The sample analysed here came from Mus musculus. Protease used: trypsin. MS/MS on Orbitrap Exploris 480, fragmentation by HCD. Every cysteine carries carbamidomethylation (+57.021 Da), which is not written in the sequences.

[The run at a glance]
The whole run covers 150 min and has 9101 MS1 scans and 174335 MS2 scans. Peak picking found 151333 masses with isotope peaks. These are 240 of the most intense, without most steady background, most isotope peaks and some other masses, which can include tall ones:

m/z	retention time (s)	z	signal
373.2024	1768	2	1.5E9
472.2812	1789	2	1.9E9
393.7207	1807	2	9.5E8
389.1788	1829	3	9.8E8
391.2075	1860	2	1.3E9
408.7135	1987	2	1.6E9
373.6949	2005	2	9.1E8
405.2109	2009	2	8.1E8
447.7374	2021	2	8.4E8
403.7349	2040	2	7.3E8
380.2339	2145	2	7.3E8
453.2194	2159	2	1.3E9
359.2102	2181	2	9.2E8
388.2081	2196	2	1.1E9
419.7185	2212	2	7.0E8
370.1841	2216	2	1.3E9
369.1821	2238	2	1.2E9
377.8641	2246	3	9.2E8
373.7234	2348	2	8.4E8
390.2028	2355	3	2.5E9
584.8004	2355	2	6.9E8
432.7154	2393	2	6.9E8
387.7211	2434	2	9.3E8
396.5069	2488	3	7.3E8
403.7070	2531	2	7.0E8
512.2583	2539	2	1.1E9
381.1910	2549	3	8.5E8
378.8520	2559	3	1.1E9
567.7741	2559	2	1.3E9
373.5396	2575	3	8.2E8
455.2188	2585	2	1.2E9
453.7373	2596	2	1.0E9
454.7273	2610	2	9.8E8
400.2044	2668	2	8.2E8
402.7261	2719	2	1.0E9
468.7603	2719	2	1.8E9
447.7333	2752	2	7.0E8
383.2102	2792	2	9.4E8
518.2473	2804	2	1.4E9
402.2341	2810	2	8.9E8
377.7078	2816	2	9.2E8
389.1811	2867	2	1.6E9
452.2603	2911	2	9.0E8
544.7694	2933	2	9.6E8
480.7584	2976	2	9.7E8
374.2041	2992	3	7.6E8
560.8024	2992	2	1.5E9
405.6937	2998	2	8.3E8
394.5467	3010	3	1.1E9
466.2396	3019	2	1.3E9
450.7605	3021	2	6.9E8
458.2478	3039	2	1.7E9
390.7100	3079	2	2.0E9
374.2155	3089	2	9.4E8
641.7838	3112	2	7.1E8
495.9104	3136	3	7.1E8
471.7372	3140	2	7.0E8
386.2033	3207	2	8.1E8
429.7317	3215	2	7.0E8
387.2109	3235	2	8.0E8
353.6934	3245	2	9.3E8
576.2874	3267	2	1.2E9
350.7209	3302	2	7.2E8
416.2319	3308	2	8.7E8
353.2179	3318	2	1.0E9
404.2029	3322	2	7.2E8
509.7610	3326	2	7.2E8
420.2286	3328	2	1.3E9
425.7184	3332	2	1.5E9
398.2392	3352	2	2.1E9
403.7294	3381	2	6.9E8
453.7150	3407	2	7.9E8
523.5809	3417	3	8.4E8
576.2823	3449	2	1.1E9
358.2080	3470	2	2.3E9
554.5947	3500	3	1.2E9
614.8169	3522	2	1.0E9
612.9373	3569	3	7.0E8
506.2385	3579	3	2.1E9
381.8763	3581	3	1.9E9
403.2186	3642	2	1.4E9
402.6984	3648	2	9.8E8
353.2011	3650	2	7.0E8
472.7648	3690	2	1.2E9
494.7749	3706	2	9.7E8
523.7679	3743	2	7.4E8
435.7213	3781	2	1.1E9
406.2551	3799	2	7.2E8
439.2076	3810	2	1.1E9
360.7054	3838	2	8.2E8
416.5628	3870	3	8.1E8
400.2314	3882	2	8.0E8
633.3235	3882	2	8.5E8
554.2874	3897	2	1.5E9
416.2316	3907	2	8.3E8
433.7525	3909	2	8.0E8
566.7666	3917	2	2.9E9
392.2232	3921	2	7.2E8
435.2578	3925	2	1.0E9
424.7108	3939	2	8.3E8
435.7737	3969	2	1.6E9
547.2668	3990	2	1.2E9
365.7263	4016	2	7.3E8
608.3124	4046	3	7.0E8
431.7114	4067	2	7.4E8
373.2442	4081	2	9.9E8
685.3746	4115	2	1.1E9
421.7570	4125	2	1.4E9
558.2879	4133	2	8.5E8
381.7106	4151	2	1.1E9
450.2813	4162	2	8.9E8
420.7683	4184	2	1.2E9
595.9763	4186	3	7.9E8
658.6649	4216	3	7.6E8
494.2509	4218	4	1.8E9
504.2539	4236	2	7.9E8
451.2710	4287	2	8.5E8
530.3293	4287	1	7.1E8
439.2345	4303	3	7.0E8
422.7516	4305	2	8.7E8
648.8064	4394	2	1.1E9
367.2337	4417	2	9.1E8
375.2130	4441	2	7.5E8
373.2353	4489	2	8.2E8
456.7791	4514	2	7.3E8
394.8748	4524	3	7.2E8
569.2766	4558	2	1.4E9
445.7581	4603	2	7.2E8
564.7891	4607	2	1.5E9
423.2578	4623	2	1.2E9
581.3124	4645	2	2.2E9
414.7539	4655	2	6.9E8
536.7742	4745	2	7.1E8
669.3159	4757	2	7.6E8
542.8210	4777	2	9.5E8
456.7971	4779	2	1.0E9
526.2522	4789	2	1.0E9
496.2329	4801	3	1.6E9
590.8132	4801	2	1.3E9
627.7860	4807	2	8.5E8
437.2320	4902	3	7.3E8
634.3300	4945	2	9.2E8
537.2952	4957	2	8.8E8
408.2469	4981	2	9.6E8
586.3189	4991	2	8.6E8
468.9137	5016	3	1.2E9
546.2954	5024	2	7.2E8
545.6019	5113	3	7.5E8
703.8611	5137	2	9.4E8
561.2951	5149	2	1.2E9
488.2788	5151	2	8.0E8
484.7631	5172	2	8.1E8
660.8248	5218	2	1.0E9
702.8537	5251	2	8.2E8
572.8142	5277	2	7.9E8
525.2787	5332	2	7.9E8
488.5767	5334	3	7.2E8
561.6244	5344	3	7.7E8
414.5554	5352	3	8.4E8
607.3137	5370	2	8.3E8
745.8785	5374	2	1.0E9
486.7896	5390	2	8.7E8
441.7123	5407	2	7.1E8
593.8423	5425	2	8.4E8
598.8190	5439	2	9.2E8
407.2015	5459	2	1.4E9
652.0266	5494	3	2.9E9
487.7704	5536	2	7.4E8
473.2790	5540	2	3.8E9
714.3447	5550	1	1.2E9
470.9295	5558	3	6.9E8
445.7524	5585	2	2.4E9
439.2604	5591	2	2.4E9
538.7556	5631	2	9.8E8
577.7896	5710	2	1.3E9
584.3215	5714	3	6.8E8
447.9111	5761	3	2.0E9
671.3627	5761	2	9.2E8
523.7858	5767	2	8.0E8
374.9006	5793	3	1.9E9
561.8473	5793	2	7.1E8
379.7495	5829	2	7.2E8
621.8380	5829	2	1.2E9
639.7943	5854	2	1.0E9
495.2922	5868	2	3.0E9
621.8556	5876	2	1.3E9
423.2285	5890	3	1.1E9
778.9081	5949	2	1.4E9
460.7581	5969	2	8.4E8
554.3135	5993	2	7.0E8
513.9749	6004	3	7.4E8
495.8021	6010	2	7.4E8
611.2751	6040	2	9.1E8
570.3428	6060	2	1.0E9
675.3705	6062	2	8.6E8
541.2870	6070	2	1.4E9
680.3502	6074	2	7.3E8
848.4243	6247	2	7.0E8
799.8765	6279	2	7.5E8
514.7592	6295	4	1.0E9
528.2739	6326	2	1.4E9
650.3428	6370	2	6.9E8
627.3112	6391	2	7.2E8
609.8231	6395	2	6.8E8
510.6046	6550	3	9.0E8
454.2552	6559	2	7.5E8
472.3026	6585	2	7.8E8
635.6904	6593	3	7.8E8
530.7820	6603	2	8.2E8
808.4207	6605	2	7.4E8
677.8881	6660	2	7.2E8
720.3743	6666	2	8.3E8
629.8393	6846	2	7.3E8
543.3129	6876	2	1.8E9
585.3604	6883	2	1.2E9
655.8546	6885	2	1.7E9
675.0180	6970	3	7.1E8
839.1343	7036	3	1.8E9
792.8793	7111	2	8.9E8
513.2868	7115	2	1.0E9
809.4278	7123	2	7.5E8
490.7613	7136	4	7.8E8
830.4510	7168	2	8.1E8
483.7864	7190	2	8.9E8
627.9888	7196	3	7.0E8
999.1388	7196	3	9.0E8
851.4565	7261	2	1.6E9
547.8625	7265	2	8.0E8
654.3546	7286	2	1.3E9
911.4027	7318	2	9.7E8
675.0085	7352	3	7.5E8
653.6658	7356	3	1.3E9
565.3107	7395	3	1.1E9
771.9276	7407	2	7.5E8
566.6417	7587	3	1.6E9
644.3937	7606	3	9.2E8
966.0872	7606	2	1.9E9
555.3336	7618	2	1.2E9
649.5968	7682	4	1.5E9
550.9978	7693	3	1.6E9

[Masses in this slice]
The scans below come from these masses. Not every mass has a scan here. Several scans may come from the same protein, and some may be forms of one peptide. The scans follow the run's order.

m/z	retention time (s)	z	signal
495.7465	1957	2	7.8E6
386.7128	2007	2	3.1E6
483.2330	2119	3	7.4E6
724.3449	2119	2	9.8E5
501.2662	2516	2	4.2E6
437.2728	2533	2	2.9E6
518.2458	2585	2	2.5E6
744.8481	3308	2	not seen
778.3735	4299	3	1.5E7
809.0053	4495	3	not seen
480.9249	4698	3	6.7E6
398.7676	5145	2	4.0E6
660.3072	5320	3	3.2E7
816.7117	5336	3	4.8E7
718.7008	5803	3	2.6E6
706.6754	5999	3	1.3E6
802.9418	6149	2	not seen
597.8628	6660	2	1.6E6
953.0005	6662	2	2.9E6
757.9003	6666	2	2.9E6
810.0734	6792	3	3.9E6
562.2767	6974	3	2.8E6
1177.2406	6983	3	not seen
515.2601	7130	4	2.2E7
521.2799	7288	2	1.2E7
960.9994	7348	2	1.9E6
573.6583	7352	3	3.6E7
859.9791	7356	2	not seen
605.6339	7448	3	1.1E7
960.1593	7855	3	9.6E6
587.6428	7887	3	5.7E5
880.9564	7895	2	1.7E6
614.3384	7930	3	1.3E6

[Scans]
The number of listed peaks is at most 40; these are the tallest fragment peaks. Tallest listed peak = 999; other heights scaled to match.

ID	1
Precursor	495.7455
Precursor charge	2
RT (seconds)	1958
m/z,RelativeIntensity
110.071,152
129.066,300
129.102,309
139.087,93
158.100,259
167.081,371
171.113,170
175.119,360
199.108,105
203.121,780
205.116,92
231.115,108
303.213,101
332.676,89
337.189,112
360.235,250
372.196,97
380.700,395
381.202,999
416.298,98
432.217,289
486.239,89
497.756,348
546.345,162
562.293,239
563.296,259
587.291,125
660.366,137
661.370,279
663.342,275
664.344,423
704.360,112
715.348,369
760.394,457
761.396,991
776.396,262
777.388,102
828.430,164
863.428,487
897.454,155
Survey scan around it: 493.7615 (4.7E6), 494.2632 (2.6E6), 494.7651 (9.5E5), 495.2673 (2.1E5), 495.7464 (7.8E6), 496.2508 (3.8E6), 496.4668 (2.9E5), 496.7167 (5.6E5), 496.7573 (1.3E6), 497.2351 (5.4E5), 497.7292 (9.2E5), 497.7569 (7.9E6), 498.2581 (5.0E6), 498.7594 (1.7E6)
Best hit: GASDDEIKR [strong]
From: DnaJ homolog subfamily B member 1 (Dnajb1, Q9QYJ3)
Interpreted peaks:
m/z 175.119: y1 +R
m/z 303.213: y2 +K
m/z 416.298: y3 +I
m/z 660.366: y5 +DE
m/z 129.066: b2 +GA
Likely co-fragmented peptide: MVPTSDKGR (2+), giving b2 231.115, y3 360.235, y5 562.293, y6 663.342, y7 760.394

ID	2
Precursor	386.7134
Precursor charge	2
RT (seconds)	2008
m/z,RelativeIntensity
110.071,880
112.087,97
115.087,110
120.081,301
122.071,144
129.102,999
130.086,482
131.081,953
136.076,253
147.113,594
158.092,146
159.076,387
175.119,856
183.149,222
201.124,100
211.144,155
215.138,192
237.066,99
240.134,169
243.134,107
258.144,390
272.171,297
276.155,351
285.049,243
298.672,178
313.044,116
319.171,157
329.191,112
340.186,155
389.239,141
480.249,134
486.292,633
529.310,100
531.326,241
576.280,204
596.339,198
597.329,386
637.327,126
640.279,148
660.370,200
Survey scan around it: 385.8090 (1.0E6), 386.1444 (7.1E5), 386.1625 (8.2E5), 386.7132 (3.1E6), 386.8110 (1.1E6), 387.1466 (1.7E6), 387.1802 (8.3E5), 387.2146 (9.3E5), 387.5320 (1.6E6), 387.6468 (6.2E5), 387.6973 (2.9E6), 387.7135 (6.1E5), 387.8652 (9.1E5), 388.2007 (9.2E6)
Best hit: SAQPIEK [very strong]
From: Cyclin-dependent kinase 6 (Cdk6, Q64261)
Interpreted peaks:
m/z 147.113: y1 +K
m/z 276.155: y2 +E
m/z 389.239: y3 +I
m/z 486.292: y4 +P
m/z 159.076: b2 +SA
m/z 129.102: y1-H2O
m/z 130.086: y1-NH3
m/z 258.144: y2-H2O
m/z 596.339: y5-H2O
m/z 597.329: y5-NH3
m/z 298.672: y5-H2O++
m/z 480.249: b5-NH3
m/z 131.081: a2
m/z 183.149: int PI-CO
m/z 211.144: int PI
m/z 215.138: int IE-CO
m/z 243.134: int IE
m/z 340.186: int PIE

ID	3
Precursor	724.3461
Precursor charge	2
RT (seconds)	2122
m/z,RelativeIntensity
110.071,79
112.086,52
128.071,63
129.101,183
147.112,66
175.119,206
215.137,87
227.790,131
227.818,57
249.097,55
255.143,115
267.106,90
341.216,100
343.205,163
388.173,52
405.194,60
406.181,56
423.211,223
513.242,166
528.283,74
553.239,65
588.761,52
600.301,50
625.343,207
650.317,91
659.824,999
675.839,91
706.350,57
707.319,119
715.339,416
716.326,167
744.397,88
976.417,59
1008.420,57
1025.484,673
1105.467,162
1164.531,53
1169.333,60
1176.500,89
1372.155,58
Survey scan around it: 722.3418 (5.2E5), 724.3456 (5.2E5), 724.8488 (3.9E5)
Best hit: EHRPPCAQEAPR [very strong]
From: Sequestosome-1 (Sqstm1, Q64337)
Interpreted peaks:
m/z 175.119: y1 +R
m/z 343.205: y3 +AP
m/z 600.301: y5 +QE
m/z 1025.484: y9
m/z 513.242: y9++
m/z 659.824: y11++ +HR
m/z 267.106: b2 +EH
m/z 423.211: b3 +R
m/z 976.417: b8
m/z 1105.467: b9 +E
m/z 553.239: b9++
m/z 1176.500: b10 +A
m/z 588.761: b10++
m/z 255.143: y2-NH3
m/z 1164.531: y10-NH3
m/z 249.097: b2-H2O
m/z 405.194: b3-H2O
m/z 406.181: b3-NH3
m/z 715.339: p-H2O++
m/z 110.071: imm H
m/z 112.086: imm R-NH3

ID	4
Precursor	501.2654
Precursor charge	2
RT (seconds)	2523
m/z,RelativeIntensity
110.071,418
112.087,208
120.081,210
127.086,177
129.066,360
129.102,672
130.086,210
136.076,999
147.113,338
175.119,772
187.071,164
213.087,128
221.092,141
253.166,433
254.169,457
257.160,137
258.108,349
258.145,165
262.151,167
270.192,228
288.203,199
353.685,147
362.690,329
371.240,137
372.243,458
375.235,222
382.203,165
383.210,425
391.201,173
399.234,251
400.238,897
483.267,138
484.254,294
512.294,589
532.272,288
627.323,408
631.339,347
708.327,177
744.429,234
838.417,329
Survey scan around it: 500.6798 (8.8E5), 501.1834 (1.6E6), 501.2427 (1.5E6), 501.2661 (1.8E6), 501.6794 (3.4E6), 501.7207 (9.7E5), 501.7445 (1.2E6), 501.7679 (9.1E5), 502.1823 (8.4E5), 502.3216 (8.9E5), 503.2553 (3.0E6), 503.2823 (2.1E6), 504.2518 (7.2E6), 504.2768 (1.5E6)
Best hit: AGELVEQQK [very strong]
From: Activator of basal transcription 1 (Abt1, Q9QYL7)
Interpreted peaks:
m/z 147.113: y1 +K
m/z 532.272: y4 +EQQ
m/z 631.339: y5 +V
m/z 744.429: y6 +L
m/z 129.066: b2 +AG
m/z 258.108: b3 +E
m/z 129.102: y1-H2O
m/z 130.086: y1-NH3
m/z 257.160: y2-H2O
m/z 258.145: y2-NH3

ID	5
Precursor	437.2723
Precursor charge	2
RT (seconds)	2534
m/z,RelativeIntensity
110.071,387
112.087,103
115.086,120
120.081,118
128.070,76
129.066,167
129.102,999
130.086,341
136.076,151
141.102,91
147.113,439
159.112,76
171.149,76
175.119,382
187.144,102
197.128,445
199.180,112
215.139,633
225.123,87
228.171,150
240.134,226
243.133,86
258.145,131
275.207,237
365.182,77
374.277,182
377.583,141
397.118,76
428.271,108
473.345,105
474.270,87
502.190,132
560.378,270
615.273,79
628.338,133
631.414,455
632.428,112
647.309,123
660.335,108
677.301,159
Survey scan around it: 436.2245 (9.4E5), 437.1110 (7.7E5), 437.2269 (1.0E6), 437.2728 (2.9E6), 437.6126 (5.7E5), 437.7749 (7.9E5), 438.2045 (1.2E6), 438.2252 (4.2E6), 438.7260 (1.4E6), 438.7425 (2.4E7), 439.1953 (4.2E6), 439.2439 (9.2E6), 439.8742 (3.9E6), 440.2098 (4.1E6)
Best hit: EIASVVKK [strong]
Interpreted peaks:
m/z 147.113: y1 +K
m/z 275.207: y2 +K
m/z 374.277: y3 +V
m/z 473.345: y4 +V
m/z 560.378: y5 +S
m/z 631.414: y6 +A
m/z 243.133: b2 +EI
m/z 129.102: y1-H2O
m/z 130.086: y1-NH3
m/z 225.123: b2-H2O
m/z 215.139: a2
m/z 428.271: p-H2O++
m/z 240.134: int ASV-H2O
m/z 258.145: int ASV

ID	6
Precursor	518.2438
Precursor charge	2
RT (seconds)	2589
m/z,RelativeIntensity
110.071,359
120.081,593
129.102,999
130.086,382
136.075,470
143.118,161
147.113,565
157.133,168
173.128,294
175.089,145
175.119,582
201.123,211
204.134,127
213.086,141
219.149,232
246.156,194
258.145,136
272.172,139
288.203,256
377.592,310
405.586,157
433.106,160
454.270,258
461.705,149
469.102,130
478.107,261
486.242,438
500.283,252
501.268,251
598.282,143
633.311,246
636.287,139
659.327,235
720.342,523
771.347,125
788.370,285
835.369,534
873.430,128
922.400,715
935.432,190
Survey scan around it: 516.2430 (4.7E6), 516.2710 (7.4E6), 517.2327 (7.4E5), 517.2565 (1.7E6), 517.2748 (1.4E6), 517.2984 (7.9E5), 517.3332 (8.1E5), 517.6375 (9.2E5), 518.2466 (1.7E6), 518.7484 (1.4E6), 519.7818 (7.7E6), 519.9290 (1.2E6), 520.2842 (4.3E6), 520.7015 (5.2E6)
Best hit: LSDSFSHSR [very strong]
From: Sequestosome-1 (Sqstm1, Q64337)
Interpreted peaks:
m/z 175.119: y1 +R
m/z 486.242: y4 +SHS
m/z 633.311: y5 +F
m/z 720.342: y6 +S
m/z 835.369: y7 +D
m/z 922.400: y8 +S
m/z 461.705: y8++
m/z 201.123: b2 +LS
m/z 173.128: a2
m/z 110.071: imm H
m/z 120.081: imm F

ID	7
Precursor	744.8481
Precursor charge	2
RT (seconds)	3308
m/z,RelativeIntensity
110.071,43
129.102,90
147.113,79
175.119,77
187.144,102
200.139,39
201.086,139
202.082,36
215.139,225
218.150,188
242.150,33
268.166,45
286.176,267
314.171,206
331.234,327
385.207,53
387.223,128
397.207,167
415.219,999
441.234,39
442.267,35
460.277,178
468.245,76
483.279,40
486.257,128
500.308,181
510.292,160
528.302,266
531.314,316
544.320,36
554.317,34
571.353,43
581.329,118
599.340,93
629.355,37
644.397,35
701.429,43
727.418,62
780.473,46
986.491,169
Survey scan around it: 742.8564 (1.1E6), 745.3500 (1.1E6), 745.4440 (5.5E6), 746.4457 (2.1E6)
Best hit: NSEATPTEDGAQLR [weak]
From: FAST kinase domain-containing protein 5, mitochondrial (Fastkd5, Q7TMV3), if the peptide is right
Interpreted peaks:
m/z 175.119: y1 +R
m/z 544.320: y5
m/z 986.491: y9
m/z 202.082: b2 +NS

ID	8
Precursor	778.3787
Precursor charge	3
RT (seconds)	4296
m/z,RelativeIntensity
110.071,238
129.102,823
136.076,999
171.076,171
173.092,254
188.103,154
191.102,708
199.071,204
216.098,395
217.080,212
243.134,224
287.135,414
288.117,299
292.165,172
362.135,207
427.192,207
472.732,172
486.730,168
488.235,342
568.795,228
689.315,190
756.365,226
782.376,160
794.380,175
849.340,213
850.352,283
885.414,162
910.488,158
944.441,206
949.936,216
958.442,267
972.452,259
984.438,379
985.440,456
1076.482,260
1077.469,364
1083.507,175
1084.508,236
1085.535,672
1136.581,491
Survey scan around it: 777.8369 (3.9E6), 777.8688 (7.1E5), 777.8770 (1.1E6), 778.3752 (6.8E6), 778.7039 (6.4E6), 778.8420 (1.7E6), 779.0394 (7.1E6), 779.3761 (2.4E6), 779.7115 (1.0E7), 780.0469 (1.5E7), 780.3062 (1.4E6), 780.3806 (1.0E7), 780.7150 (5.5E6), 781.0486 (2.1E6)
Best hit: YKDNLNSHLPSNQSTSELNTA [strong]
From: Cyclin-dependent kinase 6 (Cdk6, Q64261)
Interpreted peaks:
m/z 191.102: y2 +TA
m/z 292.165: b2 +YK
m/z 972.452: b8
m/z 486.730: b8++
m/z 1085.535: b9 +L
m/z 756.365: b13++
m/z 958.442: b17++
m/z 173.092: y2-H2O
m/z 287.135: y3-H2O
m/z 288.117: y3-NH3
m/z 885.414: b16-NH3++
m/z 949.936: b17-NH3++
m/z 188.103: int QS-CO
m/z 199.071: int SE-H2O
m/z 216.098: int QS
m/z 217.080: int SE
m/z 243.134: int EL
m/z 427.192: int PSNQ
m/z 110.071: imm H
m/z 136.076: imm Y

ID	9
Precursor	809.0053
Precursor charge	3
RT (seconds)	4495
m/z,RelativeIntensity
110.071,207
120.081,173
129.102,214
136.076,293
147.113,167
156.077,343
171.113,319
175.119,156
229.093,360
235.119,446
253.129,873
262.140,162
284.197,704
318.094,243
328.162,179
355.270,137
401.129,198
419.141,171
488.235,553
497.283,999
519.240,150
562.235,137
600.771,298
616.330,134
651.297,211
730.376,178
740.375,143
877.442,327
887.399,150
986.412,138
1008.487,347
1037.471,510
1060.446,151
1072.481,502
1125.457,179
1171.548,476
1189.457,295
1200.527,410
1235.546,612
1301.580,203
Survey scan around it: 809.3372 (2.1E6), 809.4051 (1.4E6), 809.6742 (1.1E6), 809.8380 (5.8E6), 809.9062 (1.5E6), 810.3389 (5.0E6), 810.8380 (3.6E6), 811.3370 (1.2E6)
Best hit: GGSPSGGSSGGANGTSFSYTFHGDPH [weak]
From: DnaJ homolog subfamily B member 1 (Dnajb1, Q9QYJ3), if the peptide is right
Interpreted peaks:
m/z 156.077: y1 +H
m/z 253.129: y2 +P
m/z 562.235: y5 +HGD
m/z 1060.446: y9
m/z 235.119: y2-H2O
m/z 110.071: imm H
m/z 120.081: imm F
m/z 136.076: imm Y

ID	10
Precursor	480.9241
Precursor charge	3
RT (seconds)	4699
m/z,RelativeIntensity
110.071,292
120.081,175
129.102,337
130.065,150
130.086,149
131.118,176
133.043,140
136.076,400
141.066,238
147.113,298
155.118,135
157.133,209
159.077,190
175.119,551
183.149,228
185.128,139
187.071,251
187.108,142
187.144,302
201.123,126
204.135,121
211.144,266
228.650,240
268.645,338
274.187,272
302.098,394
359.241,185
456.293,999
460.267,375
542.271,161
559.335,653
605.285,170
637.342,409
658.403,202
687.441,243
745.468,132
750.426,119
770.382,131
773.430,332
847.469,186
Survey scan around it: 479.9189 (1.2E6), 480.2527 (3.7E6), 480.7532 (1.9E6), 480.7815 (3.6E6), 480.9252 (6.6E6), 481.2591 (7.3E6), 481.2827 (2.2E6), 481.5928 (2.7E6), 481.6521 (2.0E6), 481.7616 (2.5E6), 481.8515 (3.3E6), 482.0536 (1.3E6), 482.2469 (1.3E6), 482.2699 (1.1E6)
Best hit: VTHGFLDTNPAIR [very strong]
From: N-terminal kinase-like protein (Scyl1, Q9EQC5)
Interpreted peaks:
m/z 175.119: y1 +R
m/z 359.241: y3 +AI
m/z 456.293: y4 +P
m/z 228.650: y4++
m/z 201.123: b2 +VT
m/z 542.271: b5 +HGF
m/z 770.382: b7 +LD
m/z 637.342: b6-H2O
m/z 110.071: imm H
m/z 120.081: imm F

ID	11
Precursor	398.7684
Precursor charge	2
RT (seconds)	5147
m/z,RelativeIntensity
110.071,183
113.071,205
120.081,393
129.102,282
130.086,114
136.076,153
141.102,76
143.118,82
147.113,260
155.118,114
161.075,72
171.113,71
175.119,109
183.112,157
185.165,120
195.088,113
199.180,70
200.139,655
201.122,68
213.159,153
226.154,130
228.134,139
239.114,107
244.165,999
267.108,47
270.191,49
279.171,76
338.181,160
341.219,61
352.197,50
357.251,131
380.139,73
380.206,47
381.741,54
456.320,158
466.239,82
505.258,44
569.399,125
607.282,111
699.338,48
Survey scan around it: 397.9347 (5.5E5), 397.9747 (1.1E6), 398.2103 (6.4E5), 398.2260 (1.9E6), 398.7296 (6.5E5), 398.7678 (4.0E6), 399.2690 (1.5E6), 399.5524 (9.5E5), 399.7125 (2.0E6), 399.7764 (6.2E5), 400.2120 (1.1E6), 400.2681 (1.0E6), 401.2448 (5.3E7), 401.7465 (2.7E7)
Best hit: NLIVIPK [very strong]
From: 1,5-anhydro-D-fructose reductase (Akr1e2, Q9DCT1)
Interpreted peaks:
m/z 147.113: y1 +K
m/z 244.165: y2 +P
m/z 357.251: y3 +I
m/z 456.320: y4 +V
m/z 569.399: y5 +I
m/z 228.134: b2 +NL
m/z 341.219: b3 +I
m/z 129.102: y1-H2O
m/z 130.086: y1-NH3
m/z 226.154: y2-H2O
m/z 200.139: a2
m/z 185.165: int IV-CO
m/z 213.159: int IV

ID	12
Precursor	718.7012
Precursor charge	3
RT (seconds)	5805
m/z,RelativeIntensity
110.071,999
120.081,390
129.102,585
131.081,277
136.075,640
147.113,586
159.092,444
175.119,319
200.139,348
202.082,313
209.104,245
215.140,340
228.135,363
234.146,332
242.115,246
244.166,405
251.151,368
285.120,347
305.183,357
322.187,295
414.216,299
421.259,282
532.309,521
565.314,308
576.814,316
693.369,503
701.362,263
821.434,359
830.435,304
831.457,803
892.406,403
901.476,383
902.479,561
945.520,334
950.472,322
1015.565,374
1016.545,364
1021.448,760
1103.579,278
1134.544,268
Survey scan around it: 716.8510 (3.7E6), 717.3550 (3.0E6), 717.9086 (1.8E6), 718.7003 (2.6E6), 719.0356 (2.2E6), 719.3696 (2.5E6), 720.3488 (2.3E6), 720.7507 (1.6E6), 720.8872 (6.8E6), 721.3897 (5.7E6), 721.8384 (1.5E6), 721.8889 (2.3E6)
Best hit: LNSHLQQETSANLWNLASK [very strong]
From: FAST kinase domain-containing protein 5, mitochondrial (Fastkd5, Q7TMV3)
Interpreted peaks:
m/z 147.113: y1 +K
m/z 234.146: y2 +S
m/z 305.183: y3 +A
m/z 532.309: y5 +NL
m/z 831.457: y7 +LW
m/z 945.520: y8 +N
m/z 1016.545: y9 +A
m/z 1103.579: y10 +S
m/z 228.135: b2 +LN
m/z 565.314: b5 +SHL
m/z 693.369: b6 +Q
m/z 821.434: b7 +Q
m/z 950.472: b8 +E
m/z 129.102: y1-H2O
m/z 701.362: y6-NH3
m/z 200.139: a2
m/z 202.082: int NS
m/z 251.151: int HL
m/z 414.216: int NLW
m/z 110.071: imm H
m/z 159.092: imm W

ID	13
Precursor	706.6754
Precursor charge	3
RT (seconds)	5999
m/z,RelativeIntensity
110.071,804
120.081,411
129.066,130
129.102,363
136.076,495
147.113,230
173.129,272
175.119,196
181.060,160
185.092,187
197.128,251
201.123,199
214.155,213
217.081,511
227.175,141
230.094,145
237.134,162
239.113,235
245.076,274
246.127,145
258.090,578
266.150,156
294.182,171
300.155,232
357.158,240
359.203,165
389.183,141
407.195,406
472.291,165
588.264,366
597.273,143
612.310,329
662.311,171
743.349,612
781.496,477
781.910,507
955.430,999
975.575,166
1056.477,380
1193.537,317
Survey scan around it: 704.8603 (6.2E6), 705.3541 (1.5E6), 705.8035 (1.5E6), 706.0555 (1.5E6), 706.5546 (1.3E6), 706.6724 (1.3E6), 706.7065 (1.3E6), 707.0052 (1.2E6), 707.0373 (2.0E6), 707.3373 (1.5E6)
Best hit: DEQNLLLVHTPDMPENPR [strong]
From: GTPase Era, mitochondrial (Eral1, Q9CZU4)
Interpreted peaks:
m/z 175.119: y1 +R
m/z 612.310: y5
m/z 743.349: y6 +M
m/z 955.430: y8 +PD
m/z 1056.477: y9 +T
m/z 1193.537: y10 +H
m/z 597.273: y10++
m/z 245.076: b2 +DE
m/z 588.264: y10-H2O++
m/z 217.081: a2
m/z 227.175: int LL
m/z 237.134: int VH
m/z 239.113: int HT
m/z 110.071: imm H

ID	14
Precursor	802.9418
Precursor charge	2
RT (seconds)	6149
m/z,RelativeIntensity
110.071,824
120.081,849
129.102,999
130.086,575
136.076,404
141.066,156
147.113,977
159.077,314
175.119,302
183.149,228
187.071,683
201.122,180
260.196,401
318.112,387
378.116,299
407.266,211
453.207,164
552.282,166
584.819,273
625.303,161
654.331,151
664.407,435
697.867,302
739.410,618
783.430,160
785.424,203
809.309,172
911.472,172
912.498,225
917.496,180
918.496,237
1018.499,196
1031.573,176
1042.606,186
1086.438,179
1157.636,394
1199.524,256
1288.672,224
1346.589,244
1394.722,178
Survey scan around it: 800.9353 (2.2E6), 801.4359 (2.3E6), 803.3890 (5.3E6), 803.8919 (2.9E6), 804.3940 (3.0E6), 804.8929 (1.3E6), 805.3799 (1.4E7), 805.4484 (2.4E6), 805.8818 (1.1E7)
Best hit: unidentified
A peptide near this m/z would explain some peaks: GEMMDLQHGSLFLK (2+), giving y1 147.113, b2 187.071, y2 260.196, b3 318.112, y3 407.266, y6 664.407, y9 1042.606, b10 1086.438, y10 1157.636, b11 1199.524, y11 1288.672, b12 1346.589

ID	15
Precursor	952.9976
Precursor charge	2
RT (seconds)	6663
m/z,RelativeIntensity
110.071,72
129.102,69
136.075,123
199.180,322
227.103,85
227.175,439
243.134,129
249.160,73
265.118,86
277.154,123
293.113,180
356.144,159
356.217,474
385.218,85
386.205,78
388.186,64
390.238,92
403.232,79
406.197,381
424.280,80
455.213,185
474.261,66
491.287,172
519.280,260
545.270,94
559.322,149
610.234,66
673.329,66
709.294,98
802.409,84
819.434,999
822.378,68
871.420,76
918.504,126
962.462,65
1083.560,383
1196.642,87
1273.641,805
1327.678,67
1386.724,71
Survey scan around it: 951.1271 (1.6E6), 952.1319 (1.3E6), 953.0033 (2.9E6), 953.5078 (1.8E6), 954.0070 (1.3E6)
Best hit: LLEYLPEEVPYGVQQK [strong]
From: GTPase Era, mitochondrial (Eral1, Q9CZU4)
Interpreted peaks:
m/z 403.232: y3 +QQK
m/z 559.322: y5 +GV
m/z 819.434: y7 +PY
m/z 918.504: y8 +V
m/z 1273.641: y11 +PEE
m/z 1386.724: y12 +L
m/z 227.175: b2 +LL
m/z 356.217: b3 +E
m/z 519.280: b4 +Y
m/z 129.102: y1-H2O
m/z 385.218: y3-H2O
m/z 386.205: y3-NH3
m/z 802.409: y7-NH3
m/z 199.180: a2
m/z 491.287: a4
m/z 227.103: int PE
m/z 243.134: int LE
m/z 249.160: int YL-CO
m/z 265.118: int EY-CO
m/z 277.154: int YL
m/z 293.113: int EY
m/z 356.144: int PEE
m/z 388.186: int LEY-H2O
m/z 406.197: int LEY
m/z 455.213: int PEEV
m/z 545.270: int PYGVQ
m/z 673.329: int PYGVQQ
m/z 136.075: imm Y

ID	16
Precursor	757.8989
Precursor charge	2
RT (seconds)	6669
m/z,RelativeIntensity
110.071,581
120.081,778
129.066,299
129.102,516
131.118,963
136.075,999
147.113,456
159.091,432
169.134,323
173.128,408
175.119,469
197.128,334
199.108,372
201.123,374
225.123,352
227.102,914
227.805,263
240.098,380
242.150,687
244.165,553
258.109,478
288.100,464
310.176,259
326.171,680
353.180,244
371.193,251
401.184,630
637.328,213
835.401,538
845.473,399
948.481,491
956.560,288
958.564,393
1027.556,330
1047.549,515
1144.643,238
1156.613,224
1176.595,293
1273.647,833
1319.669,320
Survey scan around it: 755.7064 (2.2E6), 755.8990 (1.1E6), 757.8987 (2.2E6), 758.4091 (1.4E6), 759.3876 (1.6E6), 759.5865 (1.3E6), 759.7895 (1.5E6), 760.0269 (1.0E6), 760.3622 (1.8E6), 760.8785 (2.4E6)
Best hit: LQPEVITNYFYK [very strong]
From: FAST kinase domain-containing protein 5, mitochondrial (Fastkd5, Q7TMV3)
Interpreted peaks:
m/z 147.113: y1 +K
m/z 310.176: y2 +Y
m/z 835.401: y6
m/z 948.481: y7 +I
m/z 1047.549: y8 +V
m/z 1176.595: y9 +E
m/z 1273.647: y10 +P
m/z 637.328: y10++
m/z 242.150: b2 +LQ
m/z 129.102: y1-H2O
m/z 225.123: b2-NH3
m/z 326.171: int PEV
m/z 120.081: imm F
m/z 136.075: imm Y

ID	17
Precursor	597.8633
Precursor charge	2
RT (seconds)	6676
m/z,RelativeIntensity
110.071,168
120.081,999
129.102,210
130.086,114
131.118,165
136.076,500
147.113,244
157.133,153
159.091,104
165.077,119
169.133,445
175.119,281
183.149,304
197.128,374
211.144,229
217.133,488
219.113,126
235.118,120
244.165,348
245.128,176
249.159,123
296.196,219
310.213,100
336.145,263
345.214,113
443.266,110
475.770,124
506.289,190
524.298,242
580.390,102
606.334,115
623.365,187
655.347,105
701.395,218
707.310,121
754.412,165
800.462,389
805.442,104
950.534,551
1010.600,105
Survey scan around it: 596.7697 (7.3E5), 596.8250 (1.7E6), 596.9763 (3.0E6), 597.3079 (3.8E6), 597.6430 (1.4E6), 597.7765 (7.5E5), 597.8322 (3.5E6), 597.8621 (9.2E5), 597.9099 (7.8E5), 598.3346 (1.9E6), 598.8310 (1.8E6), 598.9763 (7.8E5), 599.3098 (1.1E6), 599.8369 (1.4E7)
Best hit: AIPIVGQVLER [strong]
From: Microsomal triglyceride transfer protein large subunit (Mttp, O08601)
Interpreted peaks:
m/z 175.119: y1 +R
m/z 701.395: y6
m/z 800.462: y7 +V
m/z 1010.600: y9 +PI
m/z 157.133: a2
Likely co-fragmented peptide: FPPVVFYTPK (2+), giving y1 147.113, y2 244.165, b2 245.128, y3 345.214, y5 655.347, y6 754.412, y8 950.534

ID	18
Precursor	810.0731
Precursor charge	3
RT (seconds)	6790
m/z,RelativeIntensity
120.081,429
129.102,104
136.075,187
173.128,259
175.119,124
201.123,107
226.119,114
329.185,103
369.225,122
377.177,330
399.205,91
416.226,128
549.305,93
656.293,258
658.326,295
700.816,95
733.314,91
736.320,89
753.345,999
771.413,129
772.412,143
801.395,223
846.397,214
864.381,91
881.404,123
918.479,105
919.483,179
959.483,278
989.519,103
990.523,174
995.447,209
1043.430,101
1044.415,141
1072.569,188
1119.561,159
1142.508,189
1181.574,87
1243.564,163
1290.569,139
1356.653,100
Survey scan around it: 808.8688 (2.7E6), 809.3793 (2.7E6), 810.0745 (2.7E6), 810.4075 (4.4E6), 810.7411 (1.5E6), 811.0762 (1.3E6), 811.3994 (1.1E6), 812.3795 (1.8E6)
Best hit: LPQYQTDLLLTFNQPPCHSR [very strong]
From: Ran guanine nucleotide release factor (Rangrf, Q9JIB0)
Interpreted peaks:
m/z 175.119: y1 +R
m/z 656.293: y5
m/z 753.345: y6 +P
m/z 377.177: y6++
m/z 881.404: y7 +Q
m/z 995.447: y8 +N
m/z 1142.508: y9 +F
m/z 1243.564: y10 +T
m/z 1356.653: y11 +L
m/z 846.397: b7
m/z 959.483: b8 +L
m/z 1072.569: b9 +L
m/z 736.320: y6-NH3
m/z 864.381: y7-NH3
m/z 226.119: int PQ
m/z 733.314: int PQYQTD
m/z 120.081: imm F
m/z 136.075: imm Y

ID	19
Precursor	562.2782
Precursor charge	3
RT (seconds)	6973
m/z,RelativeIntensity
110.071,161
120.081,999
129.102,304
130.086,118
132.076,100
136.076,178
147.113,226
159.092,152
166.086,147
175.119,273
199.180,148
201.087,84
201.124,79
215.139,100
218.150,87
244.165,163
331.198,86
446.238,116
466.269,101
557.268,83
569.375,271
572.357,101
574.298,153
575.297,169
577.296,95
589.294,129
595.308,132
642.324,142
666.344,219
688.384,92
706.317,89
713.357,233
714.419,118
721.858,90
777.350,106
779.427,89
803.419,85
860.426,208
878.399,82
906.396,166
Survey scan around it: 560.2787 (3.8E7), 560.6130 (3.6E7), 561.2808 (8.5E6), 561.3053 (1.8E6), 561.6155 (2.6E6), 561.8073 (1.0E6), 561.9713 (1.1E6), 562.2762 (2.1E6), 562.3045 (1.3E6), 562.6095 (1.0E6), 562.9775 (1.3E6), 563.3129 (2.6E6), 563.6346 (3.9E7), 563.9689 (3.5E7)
Best hit: NQEQLAAELAEFTAK, carrying a sodium ion in place of a proton (+21.982 Da) at an undetermined site [strong]
From: Radixin (Rdx, P26043)
Interpreted peaks:
m/z 147.113: y1 +K
m/z 218.150: y2 +A
m/z 466.269: y4 +FT
m/z 595.308: y5 +E
m/z 666.344: y6 +A
m/z 779.427: y7 +L
m/z 721.858: y13++
m/z 706.317: b6
m/z 777.350: b7 +A
m/z 906.396: b8 +E
m/z 129.102: y1-H2O
m/z 130.086: y1-NH3
m/z 201.124: y2-NH3
m/z 577.296: y5-H2O
m/z 713.357: y13-NH3++
m/z 878.399: a8
m/z 201.087: int AE
m/z 120.081: imm F

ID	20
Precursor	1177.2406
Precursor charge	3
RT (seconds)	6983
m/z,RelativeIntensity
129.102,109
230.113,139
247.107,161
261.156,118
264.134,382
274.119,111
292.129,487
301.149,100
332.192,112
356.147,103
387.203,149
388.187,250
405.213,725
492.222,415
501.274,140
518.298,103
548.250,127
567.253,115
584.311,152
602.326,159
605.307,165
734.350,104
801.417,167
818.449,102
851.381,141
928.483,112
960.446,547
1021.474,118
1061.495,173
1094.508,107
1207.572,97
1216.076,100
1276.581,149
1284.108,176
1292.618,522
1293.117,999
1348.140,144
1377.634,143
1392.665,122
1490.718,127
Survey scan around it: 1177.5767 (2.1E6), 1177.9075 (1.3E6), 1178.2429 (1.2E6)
Best hit: QYLLTQAQPGPWEFHSGVLTSQTPEEICANK [very strong]
From: GTPase Era, mitochondrial (Eral1, Q9CZU4)
Interpreted peaks:
m/z 261.156: y2 +NK
m/z 332.192: y3 +A
m/z 492.222: y4 +C
m/z 605.307: y5 +I
m/z 734.350: y6 +E
m/z 960.446: y8 +PE
m/z 1061.495: y9 +T
m/z 1276.581: y11 +SQ
m/z 1377.634: y12 +T
m/z 1490.718: y13 +L
m/z 1292.618: y23++
m/z 292.129: b2 +QY
m/z 405.213: b3 +L
m/z 518.298: b4 +L
m/z 818.449: b7 +TQA
m/z 129.102: y1-H2O
m/z 1284.108: y23-NH3++
m/z 1348.140: y24-NH3++
m/z 274.119: b2-H2O
m/z 387.203: b3-H2O
m/z 388.187: b3-NH3
m/z 501.274: b4-NH3
m/z 602.326: b5-NH3
m/z 801.417: b7-NH3
m/z 928.483: b8-H2O
m/z 264.134: a2
m/z 230.113: int TQ
m/z 301.149: int TQA
m/z 356.147: int PEE
m/z 567.253: int PGPWE
m/z 1293.117: y23++ M+1

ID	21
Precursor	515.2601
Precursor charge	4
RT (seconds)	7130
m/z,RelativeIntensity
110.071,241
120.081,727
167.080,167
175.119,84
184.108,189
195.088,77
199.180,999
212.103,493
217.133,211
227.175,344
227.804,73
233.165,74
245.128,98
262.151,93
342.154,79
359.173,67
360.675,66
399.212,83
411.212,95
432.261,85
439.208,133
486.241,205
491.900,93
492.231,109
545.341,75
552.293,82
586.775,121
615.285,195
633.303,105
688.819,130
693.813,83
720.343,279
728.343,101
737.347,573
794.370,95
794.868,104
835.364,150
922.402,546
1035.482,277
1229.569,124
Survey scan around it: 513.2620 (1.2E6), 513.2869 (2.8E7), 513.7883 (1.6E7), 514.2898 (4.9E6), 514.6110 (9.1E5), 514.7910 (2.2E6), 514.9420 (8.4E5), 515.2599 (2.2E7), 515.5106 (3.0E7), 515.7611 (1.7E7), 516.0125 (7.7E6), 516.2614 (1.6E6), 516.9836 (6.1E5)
Relative to scan 6, this peptide measures about 1022.54 Da heavier. Recurring here: that scan's y1, y4, y6, y7 and y8.
Best hit: LIFPNPFGHLSDSFSHSR [very strong]
From: Sequestosome-1 (Sqstm1, Q64337)
Interpreted peaks:
m/z 175.119: y1 +R
m/z 262.151: y2 +S
m/z 399.212: y3 +H
m/z 486.241: y4 +S
m/z 720.343: y6 +SF
m/z 360.675: y6++
m/z 835.364: y7 +D
m/z 922.402: y8 +S
m/z 1035.482: y9 +L
m/z 586.775: y10++ +H
m/z 1229.569: y11 +G
m/z 615.285: y11++
m/z 688.819: y12++ +F
m/z 737.347: y13++ +P
m/z 491.900: y13+++
m/z 794.370: y14++ +N
m/z 227.175: b2 +LI
m/z 728.343: y13-H2O++
m/z 199.180: a2
m/z 184.108: int PN-CO
m/z 195.088: int GH
m/z 212.103: int PN
m/z 217.133: int FP-CO
m/z 245.128: int FP
m/z 342.154: int FGH
m/z 359.173: int FPN
m/z 439.208: int PFGH
m/z 552.293: int PFGHL
m/z 110.071: imm H
m/z 120.081: imm F
m/z 492.231: y13+++ M+1
m/z 794.868: y14++ M+1

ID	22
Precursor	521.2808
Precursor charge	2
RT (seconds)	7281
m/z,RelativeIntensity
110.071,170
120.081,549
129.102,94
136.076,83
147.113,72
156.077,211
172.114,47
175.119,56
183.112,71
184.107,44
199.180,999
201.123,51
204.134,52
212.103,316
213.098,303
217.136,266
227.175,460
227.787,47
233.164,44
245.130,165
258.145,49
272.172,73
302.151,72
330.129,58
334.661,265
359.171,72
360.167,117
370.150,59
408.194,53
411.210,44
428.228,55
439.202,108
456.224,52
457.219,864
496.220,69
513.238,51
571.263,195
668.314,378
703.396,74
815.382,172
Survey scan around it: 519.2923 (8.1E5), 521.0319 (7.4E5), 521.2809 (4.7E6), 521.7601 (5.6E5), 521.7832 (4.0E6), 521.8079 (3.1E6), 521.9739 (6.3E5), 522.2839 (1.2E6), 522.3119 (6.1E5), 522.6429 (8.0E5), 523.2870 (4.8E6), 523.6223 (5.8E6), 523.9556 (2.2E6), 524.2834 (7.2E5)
Best hit: LIFPNPFGH [very strong]
From: Sequestosome-1 (Sqstm1, Q64337)
Interpreted peaks:
m/z 156.077: y1 +H
m/z 213.098: y2 +G
m/z 360.167: y3 +F
m/z 457.219: y4 +P
m/z 571.263: y5 +N
m/z 668.314: y6 +P
m/z 334.661: y6++
m/z 815.382: y7 +F
m/z 408.194: y7++
m/z 227.175: b2 +LI
m/z 456.224: y8-NH3++
m/z 199.180: a2
m/z 184.107: int PN-CO
m/z 212.103: int PN
m/z 217.136: int FP-CO
m/z 245.130: int FP
m/z 302.151: int PFG
m/z 359.171: int FPN
m/z 110.071: imm H
m/z 120.081: imm F

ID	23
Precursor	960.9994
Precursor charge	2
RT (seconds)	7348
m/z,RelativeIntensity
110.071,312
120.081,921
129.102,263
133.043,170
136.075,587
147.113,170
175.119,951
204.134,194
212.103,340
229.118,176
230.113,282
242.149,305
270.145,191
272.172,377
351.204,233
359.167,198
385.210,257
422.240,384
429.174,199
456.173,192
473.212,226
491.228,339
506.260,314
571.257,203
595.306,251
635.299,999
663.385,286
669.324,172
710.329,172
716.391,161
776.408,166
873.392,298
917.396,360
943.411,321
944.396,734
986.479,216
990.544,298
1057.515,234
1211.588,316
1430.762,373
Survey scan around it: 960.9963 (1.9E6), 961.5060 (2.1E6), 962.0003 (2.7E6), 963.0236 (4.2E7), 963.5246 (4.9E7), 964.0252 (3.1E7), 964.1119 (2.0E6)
Best hit: QTFNPGDTNALVAAVAFGK [strong]
From: Mediator of RNA polymerase II transcription subunit 8 (Med8, Q9D7W5)
Interpreted peaks:
m/z 147.113: y1 +K
m/z 204.134: y2 +G
m/z 351.204: y3 +F
m/z 422.240: y4 +A
m/z 663.385: y7 +AAV
m/z 1430.762: y15
m/z 230.113: b2 +QT
m/z 491.228: b4 +FN
m/z 129.102: y1-H2O
m/z 212.103: b2-H2O
m/z 359.167: b3-H2O
m/z 473.212: b4-H2O
m/z 571.257: b5-NH3
m/z 242.149: int VAA
m/z 120.081: imm F

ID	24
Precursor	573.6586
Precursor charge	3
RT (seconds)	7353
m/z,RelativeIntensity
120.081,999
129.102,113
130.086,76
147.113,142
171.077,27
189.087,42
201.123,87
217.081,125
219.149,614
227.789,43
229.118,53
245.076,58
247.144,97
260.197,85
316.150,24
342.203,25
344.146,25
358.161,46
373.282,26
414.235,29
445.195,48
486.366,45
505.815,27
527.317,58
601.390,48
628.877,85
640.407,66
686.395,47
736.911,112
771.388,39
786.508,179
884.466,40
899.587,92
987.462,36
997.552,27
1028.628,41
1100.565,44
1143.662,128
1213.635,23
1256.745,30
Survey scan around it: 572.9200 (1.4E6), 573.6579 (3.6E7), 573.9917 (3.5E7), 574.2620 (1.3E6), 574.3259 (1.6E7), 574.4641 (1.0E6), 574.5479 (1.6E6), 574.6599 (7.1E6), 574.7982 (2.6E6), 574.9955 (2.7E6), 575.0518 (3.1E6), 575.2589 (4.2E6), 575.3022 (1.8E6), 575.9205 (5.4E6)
Best hit: FVTDIDELGKDLLLK [very strong]
From: Cyclin-dependent kinase 6 (Cdk6, Q64261)
Interpreted peaks:
m/z 147.113: y1 +K
m/z 260.197: y2 +L
m/z 373.282: y3 +L
m/z 486.366: y4 +L
m/z 601.390: y5 +D
m/z 786.508: y7 +GK
m/z 899.587: y8 +L
m/z 1028.628: y9 +E
m/z 1143.662: y10 +D
m/z 1256.745: y11 +I
m/z 628.877: y11++
m/z 686.395: y12++ +D
m/z 736.911: y13++ +T
m/z 247.144: b2 +FV
m/z 129.102: y1-H2O
m/z 130.086: y1-NH3
m/z 505.815: y9-H2O++
m/z 1100.565: b10-H2O
m/z 219.149: a2
m/z 189.087: int TD-CO
m/z 201.123: int VT
m/z 217.081: int TD
m/z 229.118: int DI
m/z 245.076: int DE
m/z 316.150: int VTD
m/z 342.203: int DLL
m/z 344.146: int DID
m/z 358.161: int IDE
m/z 414.235: int LGKD
m/z 445.195: int TDID
m/z 120.081: imm F

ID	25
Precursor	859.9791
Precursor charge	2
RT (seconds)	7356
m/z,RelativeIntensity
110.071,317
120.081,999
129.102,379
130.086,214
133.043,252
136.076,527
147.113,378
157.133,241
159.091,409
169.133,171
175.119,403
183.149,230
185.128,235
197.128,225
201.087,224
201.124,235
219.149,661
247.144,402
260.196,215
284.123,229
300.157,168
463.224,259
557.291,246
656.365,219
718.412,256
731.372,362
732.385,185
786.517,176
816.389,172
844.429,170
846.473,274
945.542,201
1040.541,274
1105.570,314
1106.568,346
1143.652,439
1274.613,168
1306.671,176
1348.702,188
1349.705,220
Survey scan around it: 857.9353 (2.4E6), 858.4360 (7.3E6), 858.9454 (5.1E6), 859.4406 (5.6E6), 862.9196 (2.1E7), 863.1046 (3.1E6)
The same neutral mass as scan 24, at another charge and at about the same time. The peaks in common include that scan's b2, y1, y2, y7 and y10.
Best hit: FVTDIDELGKDLLLK [strong]
From: Cyclin-dependent kinase 6 (Cdk6, Q64261)
Interpreted peaks:
m/z 147.113: y1 +K
m/z 260.196: y2 +L
m/z 786.517: y7
m/z 1143.652: y10 +DEL
m/z 247.144: b2 +FV
m/z 463.224: b4 +TD
m/z 129.102: y1-H2O
m/z 130.086: y1-NH3
m/z 219.149: a2
m/z 300.157: int ELG
m/z 120.081: imm F

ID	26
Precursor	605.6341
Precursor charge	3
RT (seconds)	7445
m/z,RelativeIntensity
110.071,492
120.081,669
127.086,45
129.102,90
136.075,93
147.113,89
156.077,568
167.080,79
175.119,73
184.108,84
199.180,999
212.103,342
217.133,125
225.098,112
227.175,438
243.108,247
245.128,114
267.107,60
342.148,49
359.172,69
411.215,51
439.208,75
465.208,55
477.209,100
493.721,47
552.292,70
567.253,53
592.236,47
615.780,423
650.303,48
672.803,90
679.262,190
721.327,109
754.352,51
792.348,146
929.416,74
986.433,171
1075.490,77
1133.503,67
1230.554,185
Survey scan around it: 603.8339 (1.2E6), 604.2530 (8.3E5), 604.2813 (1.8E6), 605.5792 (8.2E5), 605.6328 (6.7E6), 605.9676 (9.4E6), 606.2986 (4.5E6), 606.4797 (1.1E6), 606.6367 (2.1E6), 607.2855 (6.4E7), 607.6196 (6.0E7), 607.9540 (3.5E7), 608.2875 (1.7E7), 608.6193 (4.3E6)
Against scan 21, the neutral mass is about 243.13 Da lighter. Recurring here: that scan's b2. Shifted by that mass: scan 21's y3 to 156.077 (y1 here), y4 to 243.108 (y2 here), y6 to 477.209 (y4 here), y7 to 592.236 (y5 here), y8 to 679.262 (y6 here).
Best hit: LIFPNPFGHLSDSFSH [very strong]
From: Sequestosome-1 (Sqstm1, Q64337)
Interpreted peaks:
m/z 156.077: y1 +H
m/z 243.108: y2 +S
m/z 477.209: y4 +SF
m/z 592.236: y5 +D
m/z 679.262: y6 +S
m/z 792.348: y7 +L
m/z 929.416: y8 +H
m/z 465.208: y8++
m/z 986.433: y9 +G
m/z 493.721: y9++
m/z 1133.503: y10 +F
m/z 567.253: y10++
m/z 1230.554: y11 +P
m/z 615.780: y11++
m/z 672.803: y12++ +N
m/z 721.327: y13++ +P
m/z 227.175: b2 +LI
m/z 225.098: y2-H2O
m/z 199.180: a2
m/z 184.108: int PN-CO
m/z 212.103: int PN
m/z 217.133: int FP-CO
m/z 245.128: int FP
m/z 359.172: int FPN
m/z 439.208: int PFGH
m/z 552.292: int PFGHL
m/z 650.303: int PNPFGH
m/z 110.071: imm H
m/z 120.081: imm F

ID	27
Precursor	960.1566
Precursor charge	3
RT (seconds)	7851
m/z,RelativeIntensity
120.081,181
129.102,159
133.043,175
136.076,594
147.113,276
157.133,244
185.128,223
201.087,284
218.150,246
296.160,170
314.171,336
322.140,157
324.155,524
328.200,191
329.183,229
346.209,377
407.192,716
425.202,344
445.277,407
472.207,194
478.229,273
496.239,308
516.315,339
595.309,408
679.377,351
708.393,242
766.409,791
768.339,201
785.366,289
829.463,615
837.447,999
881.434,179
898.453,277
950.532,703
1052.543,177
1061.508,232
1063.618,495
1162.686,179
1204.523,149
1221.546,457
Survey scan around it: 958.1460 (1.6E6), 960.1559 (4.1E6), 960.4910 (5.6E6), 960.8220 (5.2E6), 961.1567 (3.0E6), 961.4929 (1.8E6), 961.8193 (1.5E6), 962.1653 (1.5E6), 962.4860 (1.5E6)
Best hit: EAILNDEIYCPPETAVLLASYAVQAK [very strong]
From: Radixin (Rdx, P26043)
Interpreted peaks:
m/z 147.113: y1 +K
m/z 218.150: y2 +A
m/z 346.209: y3 +Q
m/z 445.277: y4 +V
m/z 516.315: y5 +A
m/z 679.377: y6 +Y
m/z 766.409: y7 +S
m/z 837.447: y8 +A
m/z 950.532: y9 +L
m/z 1063.618: y10 +L
m/z 1162.686: y11 +V
m/z 829.463: y16++
m/z 201.087: b2 +EA
m/z 314.171: b3 +I
m/z 785.366: b7
m/z 898.453: b8 +I
m/z 1061.508: b9 +Y
m/z 1221.546: b10 +C
m/z 129.102: y1-H2O
m/z 328.200: y3-H2O
m/z 329.183: y3-NH3
m/z 296.160: b3-H2O
m/z 768.339: b7-NH3
m/z 1204.523: b10-NH3
m/z 157.133: int AI-CO
m/z 185.128: int AI
m/z 322.140: int ASY
m/z 324.155: int PPE
m/z 425.202: int PPET
m/z 472.207: int LNDE
m/z 496.239: int PPETA
m/z 595.309: int PPETAV
m/z 133.043: imm C(cam)
m/z 136.076: imm Y

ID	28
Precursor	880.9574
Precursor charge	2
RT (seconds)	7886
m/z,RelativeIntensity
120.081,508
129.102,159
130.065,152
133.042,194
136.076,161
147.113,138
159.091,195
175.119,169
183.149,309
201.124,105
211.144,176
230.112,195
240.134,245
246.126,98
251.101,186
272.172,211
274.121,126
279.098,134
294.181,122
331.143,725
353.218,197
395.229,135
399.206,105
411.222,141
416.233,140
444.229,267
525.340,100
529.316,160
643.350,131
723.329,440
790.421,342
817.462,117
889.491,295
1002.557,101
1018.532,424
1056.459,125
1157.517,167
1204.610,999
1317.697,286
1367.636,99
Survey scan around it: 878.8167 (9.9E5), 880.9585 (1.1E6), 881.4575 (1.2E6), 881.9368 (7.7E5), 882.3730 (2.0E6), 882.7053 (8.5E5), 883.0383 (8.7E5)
Best hit: LGCLIWEVFNGSLPR [very strong]
From: N-terminal kinase-like protein (Scyl1, Q9EQC5)
Interpreted peaks:
m/z 175.119: y1 +R
m/z 272.172: y2 +P
m/z 643.350: y6
m/z 790.421: y7 +F
m/z 889.491: y8 +V
m/z 1018.532: y9 +E
m/z 1204.610: y10 +W
m/z 1317.697: y11 +I
m/z 331.143: b3 +LGC
m/z 444.229: b4 +L
m/z 416.233: a4
m/z 183.149: int LP-CO
m/z 201.124: int SL
m/z 211.144: int LP
m/z 246.126: int CL-CO
m/z 274.121: int CL
m/z 120.081: imm F
m/z 133.042: imm C(cam)
m/z 159.091: imm W

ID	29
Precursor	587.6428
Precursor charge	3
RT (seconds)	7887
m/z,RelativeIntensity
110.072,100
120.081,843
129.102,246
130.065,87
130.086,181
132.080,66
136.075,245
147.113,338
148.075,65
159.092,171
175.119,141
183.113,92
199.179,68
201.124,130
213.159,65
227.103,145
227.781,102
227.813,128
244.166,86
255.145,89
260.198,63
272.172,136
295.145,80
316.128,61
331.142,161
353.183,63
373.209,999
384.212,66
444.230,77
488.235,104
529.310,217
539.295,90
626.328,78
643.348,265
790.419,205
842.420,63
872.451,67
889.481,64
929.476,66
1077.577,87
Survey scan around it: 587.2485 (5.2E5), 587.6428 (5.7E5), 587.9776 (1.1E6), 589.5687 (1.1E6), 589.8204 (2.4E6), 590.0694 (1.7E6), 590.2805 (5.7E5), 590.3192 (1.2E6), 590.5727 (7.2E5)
The same neutral mass as scan 28, at another charge and at about the same time. The peaks in common include that scan's b3, b4, y1, y2, y6, y7 and y8.
Best hit: LGCLIWEVFNGSLPR [very strong]
From: N-terminal kinase-like protein (Scyl1, Q9EQC5)
Interpreted peaks:
m/z 175.119: y1 +R
m/z 272.172: y2 +P
m/z 529.310: y5 +GSL
m/z 643.348: y6 +N
m/z 790.419: y7 +F
m/z 889.481: y8 +V
m/z 331.142: b3 +LGC
m/z 444.230: b4 +L
m/z 255.145: y2-NH3
m/z 626.328: y6-NH3
m/z 872.451: y8-NH3
m/z 539.295: b5-H2O
m/z 183.113: int SL-H2O
m/z 201.124: int SL
m/z 316.128: int WE
m/z 120.081: imm F
m/z 159.092: imm W

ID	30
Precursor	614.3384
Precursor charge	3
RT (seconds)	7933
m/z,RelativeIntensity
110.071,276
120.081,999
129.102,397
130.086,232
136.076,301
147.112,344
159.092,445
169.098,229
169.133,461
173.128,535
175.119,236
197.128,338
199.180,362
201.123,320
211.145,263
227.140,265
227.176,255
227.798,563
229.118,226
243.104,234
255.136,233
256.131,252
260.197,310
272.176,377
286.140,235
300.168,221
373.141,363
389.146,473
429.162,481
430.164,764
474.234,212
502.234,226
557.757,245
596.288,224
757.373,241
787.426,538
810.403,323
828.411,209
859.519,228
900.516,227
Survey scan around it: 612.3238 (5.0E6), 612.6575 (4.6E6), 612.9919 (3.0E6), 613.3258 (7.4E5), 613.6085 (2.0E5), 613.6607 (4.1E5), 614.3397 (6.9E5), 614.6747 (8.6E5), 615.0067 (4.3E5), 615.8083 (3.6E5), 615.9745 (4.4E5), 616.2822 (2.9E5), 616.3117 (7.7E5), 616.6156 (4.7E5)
Best hit: QLEASLDALLNQVADLK [strong]
From: Mediator of RNA polymerase II transcription subunit 8 (Med8, Q9D7W5)
Interpreted peaks:
m/z 147.112: y1 +K
m/z 260.197: y2 +L
m/z 787.426: y7
m/z 900.516: y8 +L
m/z 757.373: b7
m/z 828.411: b8 +A
m/z 129.102: y1-H2O
m/z 130.086: y1-NH3
m/z 810.403: b8-H2O

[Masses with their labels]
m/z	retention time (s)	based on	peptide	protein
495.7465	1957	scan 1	GASDDEIKR	Dnajb1
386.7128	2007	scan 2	SAQPIEK	Cdk6
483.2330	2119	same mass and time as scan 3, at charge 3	EHRPPCAQEAPR	Sqstm1
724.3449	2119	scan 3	EHRPPCAQEAPR	Sqstm1
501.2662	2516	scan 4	AGELVEQQK	Abt1
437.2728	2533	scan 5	EIASVVKK	-
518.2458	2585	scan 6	LSDSFSHSR	Sqstm1
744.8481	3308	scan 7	NSEATPTEDGAQLR (uncertain)	Fastkd5, if the peptide is right
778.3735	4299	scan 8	YKDNLNSHLPSNQSTSELNTA	Cdk6
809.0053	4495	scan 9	GGSPSGGSSGGANGTSFSYTFHGDPH (uncertain)	Dnajb1, if the peptide is right
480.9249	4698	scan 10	VTHGFLDTNPAIR	Scyl1
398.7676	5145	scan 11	NLIVIPK	Akr1e2
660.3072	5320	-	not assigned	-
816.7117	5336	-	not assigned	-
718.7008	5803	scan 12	LNSHLQQETSANLWNLASK	Fastkd5
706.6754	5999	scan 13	DEQNLLLVHTPDMPENPR	Eral1
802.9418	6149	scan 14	not assigned	-
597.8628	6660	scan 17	AIPIVGQVLER	Mttp
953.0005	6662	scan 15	LLEYLPEEVPYGVQQK	Eral1
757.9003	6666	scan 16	LQPEVITNYFYK	Fastkd5
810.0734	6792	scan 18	LPQYQTDLLLTFNQPPCHSR	Rangrf
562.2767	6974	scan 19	NQEQLAAELAEFTAK, carrying a sodium ion in place of a proton (+21.982 Da) at an undetermined site	Rdx
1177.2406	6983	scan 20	QYLLTQAQPGPWEFHSGVLTSQTPEEICANK	Eral1
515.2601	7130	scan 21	LIFPNPFGHLSDSFSHSR	Sqstm1
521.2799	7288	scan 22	LIFPNPFGH	Sqstm1
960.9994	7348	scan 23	QTFNPGDTNALVAAVAFGK	Med8
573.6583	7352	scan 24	FVTDIDELGKDLLLK	Cdk6
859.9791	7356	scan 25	FVTDIDELGKDLLLK	Cdk6
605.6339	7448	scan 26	LIFPNPFGHLSDSFSH	Sqstm1
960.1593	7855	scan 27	EAILNDEIYCPPETAVLLASYAVQAK	Rdx
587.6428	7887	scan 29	LGCLIWEVFNGSLPR	Scyl1
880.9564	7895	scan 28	LGCLIWEVFNGSLPR	Scyl1
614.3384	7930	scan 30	QLEASLDALLNQVADLK	Med8

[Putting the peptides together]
- Scans 2, 8, 24 and 25: 3 peptides of Cyclin-dependent kinase 6 (Cdk6, Q64261). These scans cover residues 258-279 and 306-326 of its 326 residues.
- Scans 3, 6, 21, 22 and 26: 5 peptides of Sequestosome-1 (Sqstm1, Q64337). These scans cover residues 108-119 and 166-183 of its 442 residues.
- Scans 10, 28 and 29: 2 peptides of N-terminal kinase-like protein (Scyl1, Q9EQC5). These scans cover residues 208-222 and 393-405 of its 806 residues.
- Scans 12 and 16: 2 peptides of FAST kinase domain-containing protein 5, mitochondrial (Fastkd5, Q7TMV3). These scans cover residues 157-168 and 532-550 of its 762 residues. Scan 7 may belong here too.
- Scans 13, 15 and 20: 3 peptides of GTPase Era, mitochondrial (Eral1, Q9CZU4). These scans cover residues 95-112, 321-351 and 356-371 of its 437 residues.
- Scans 19 and 27: 2 peptides of Radixin (Rdx, P26043). These scans cover residues 108-133 and 413-427 of its 583 residues.
- Scans 23 and 30: 2 peptides of Mediator of RNA polymerase II transcription subunit 8 (Med8, Q9D7W5). These scans cover residues 7-23 and 171-189 of its 268 residues.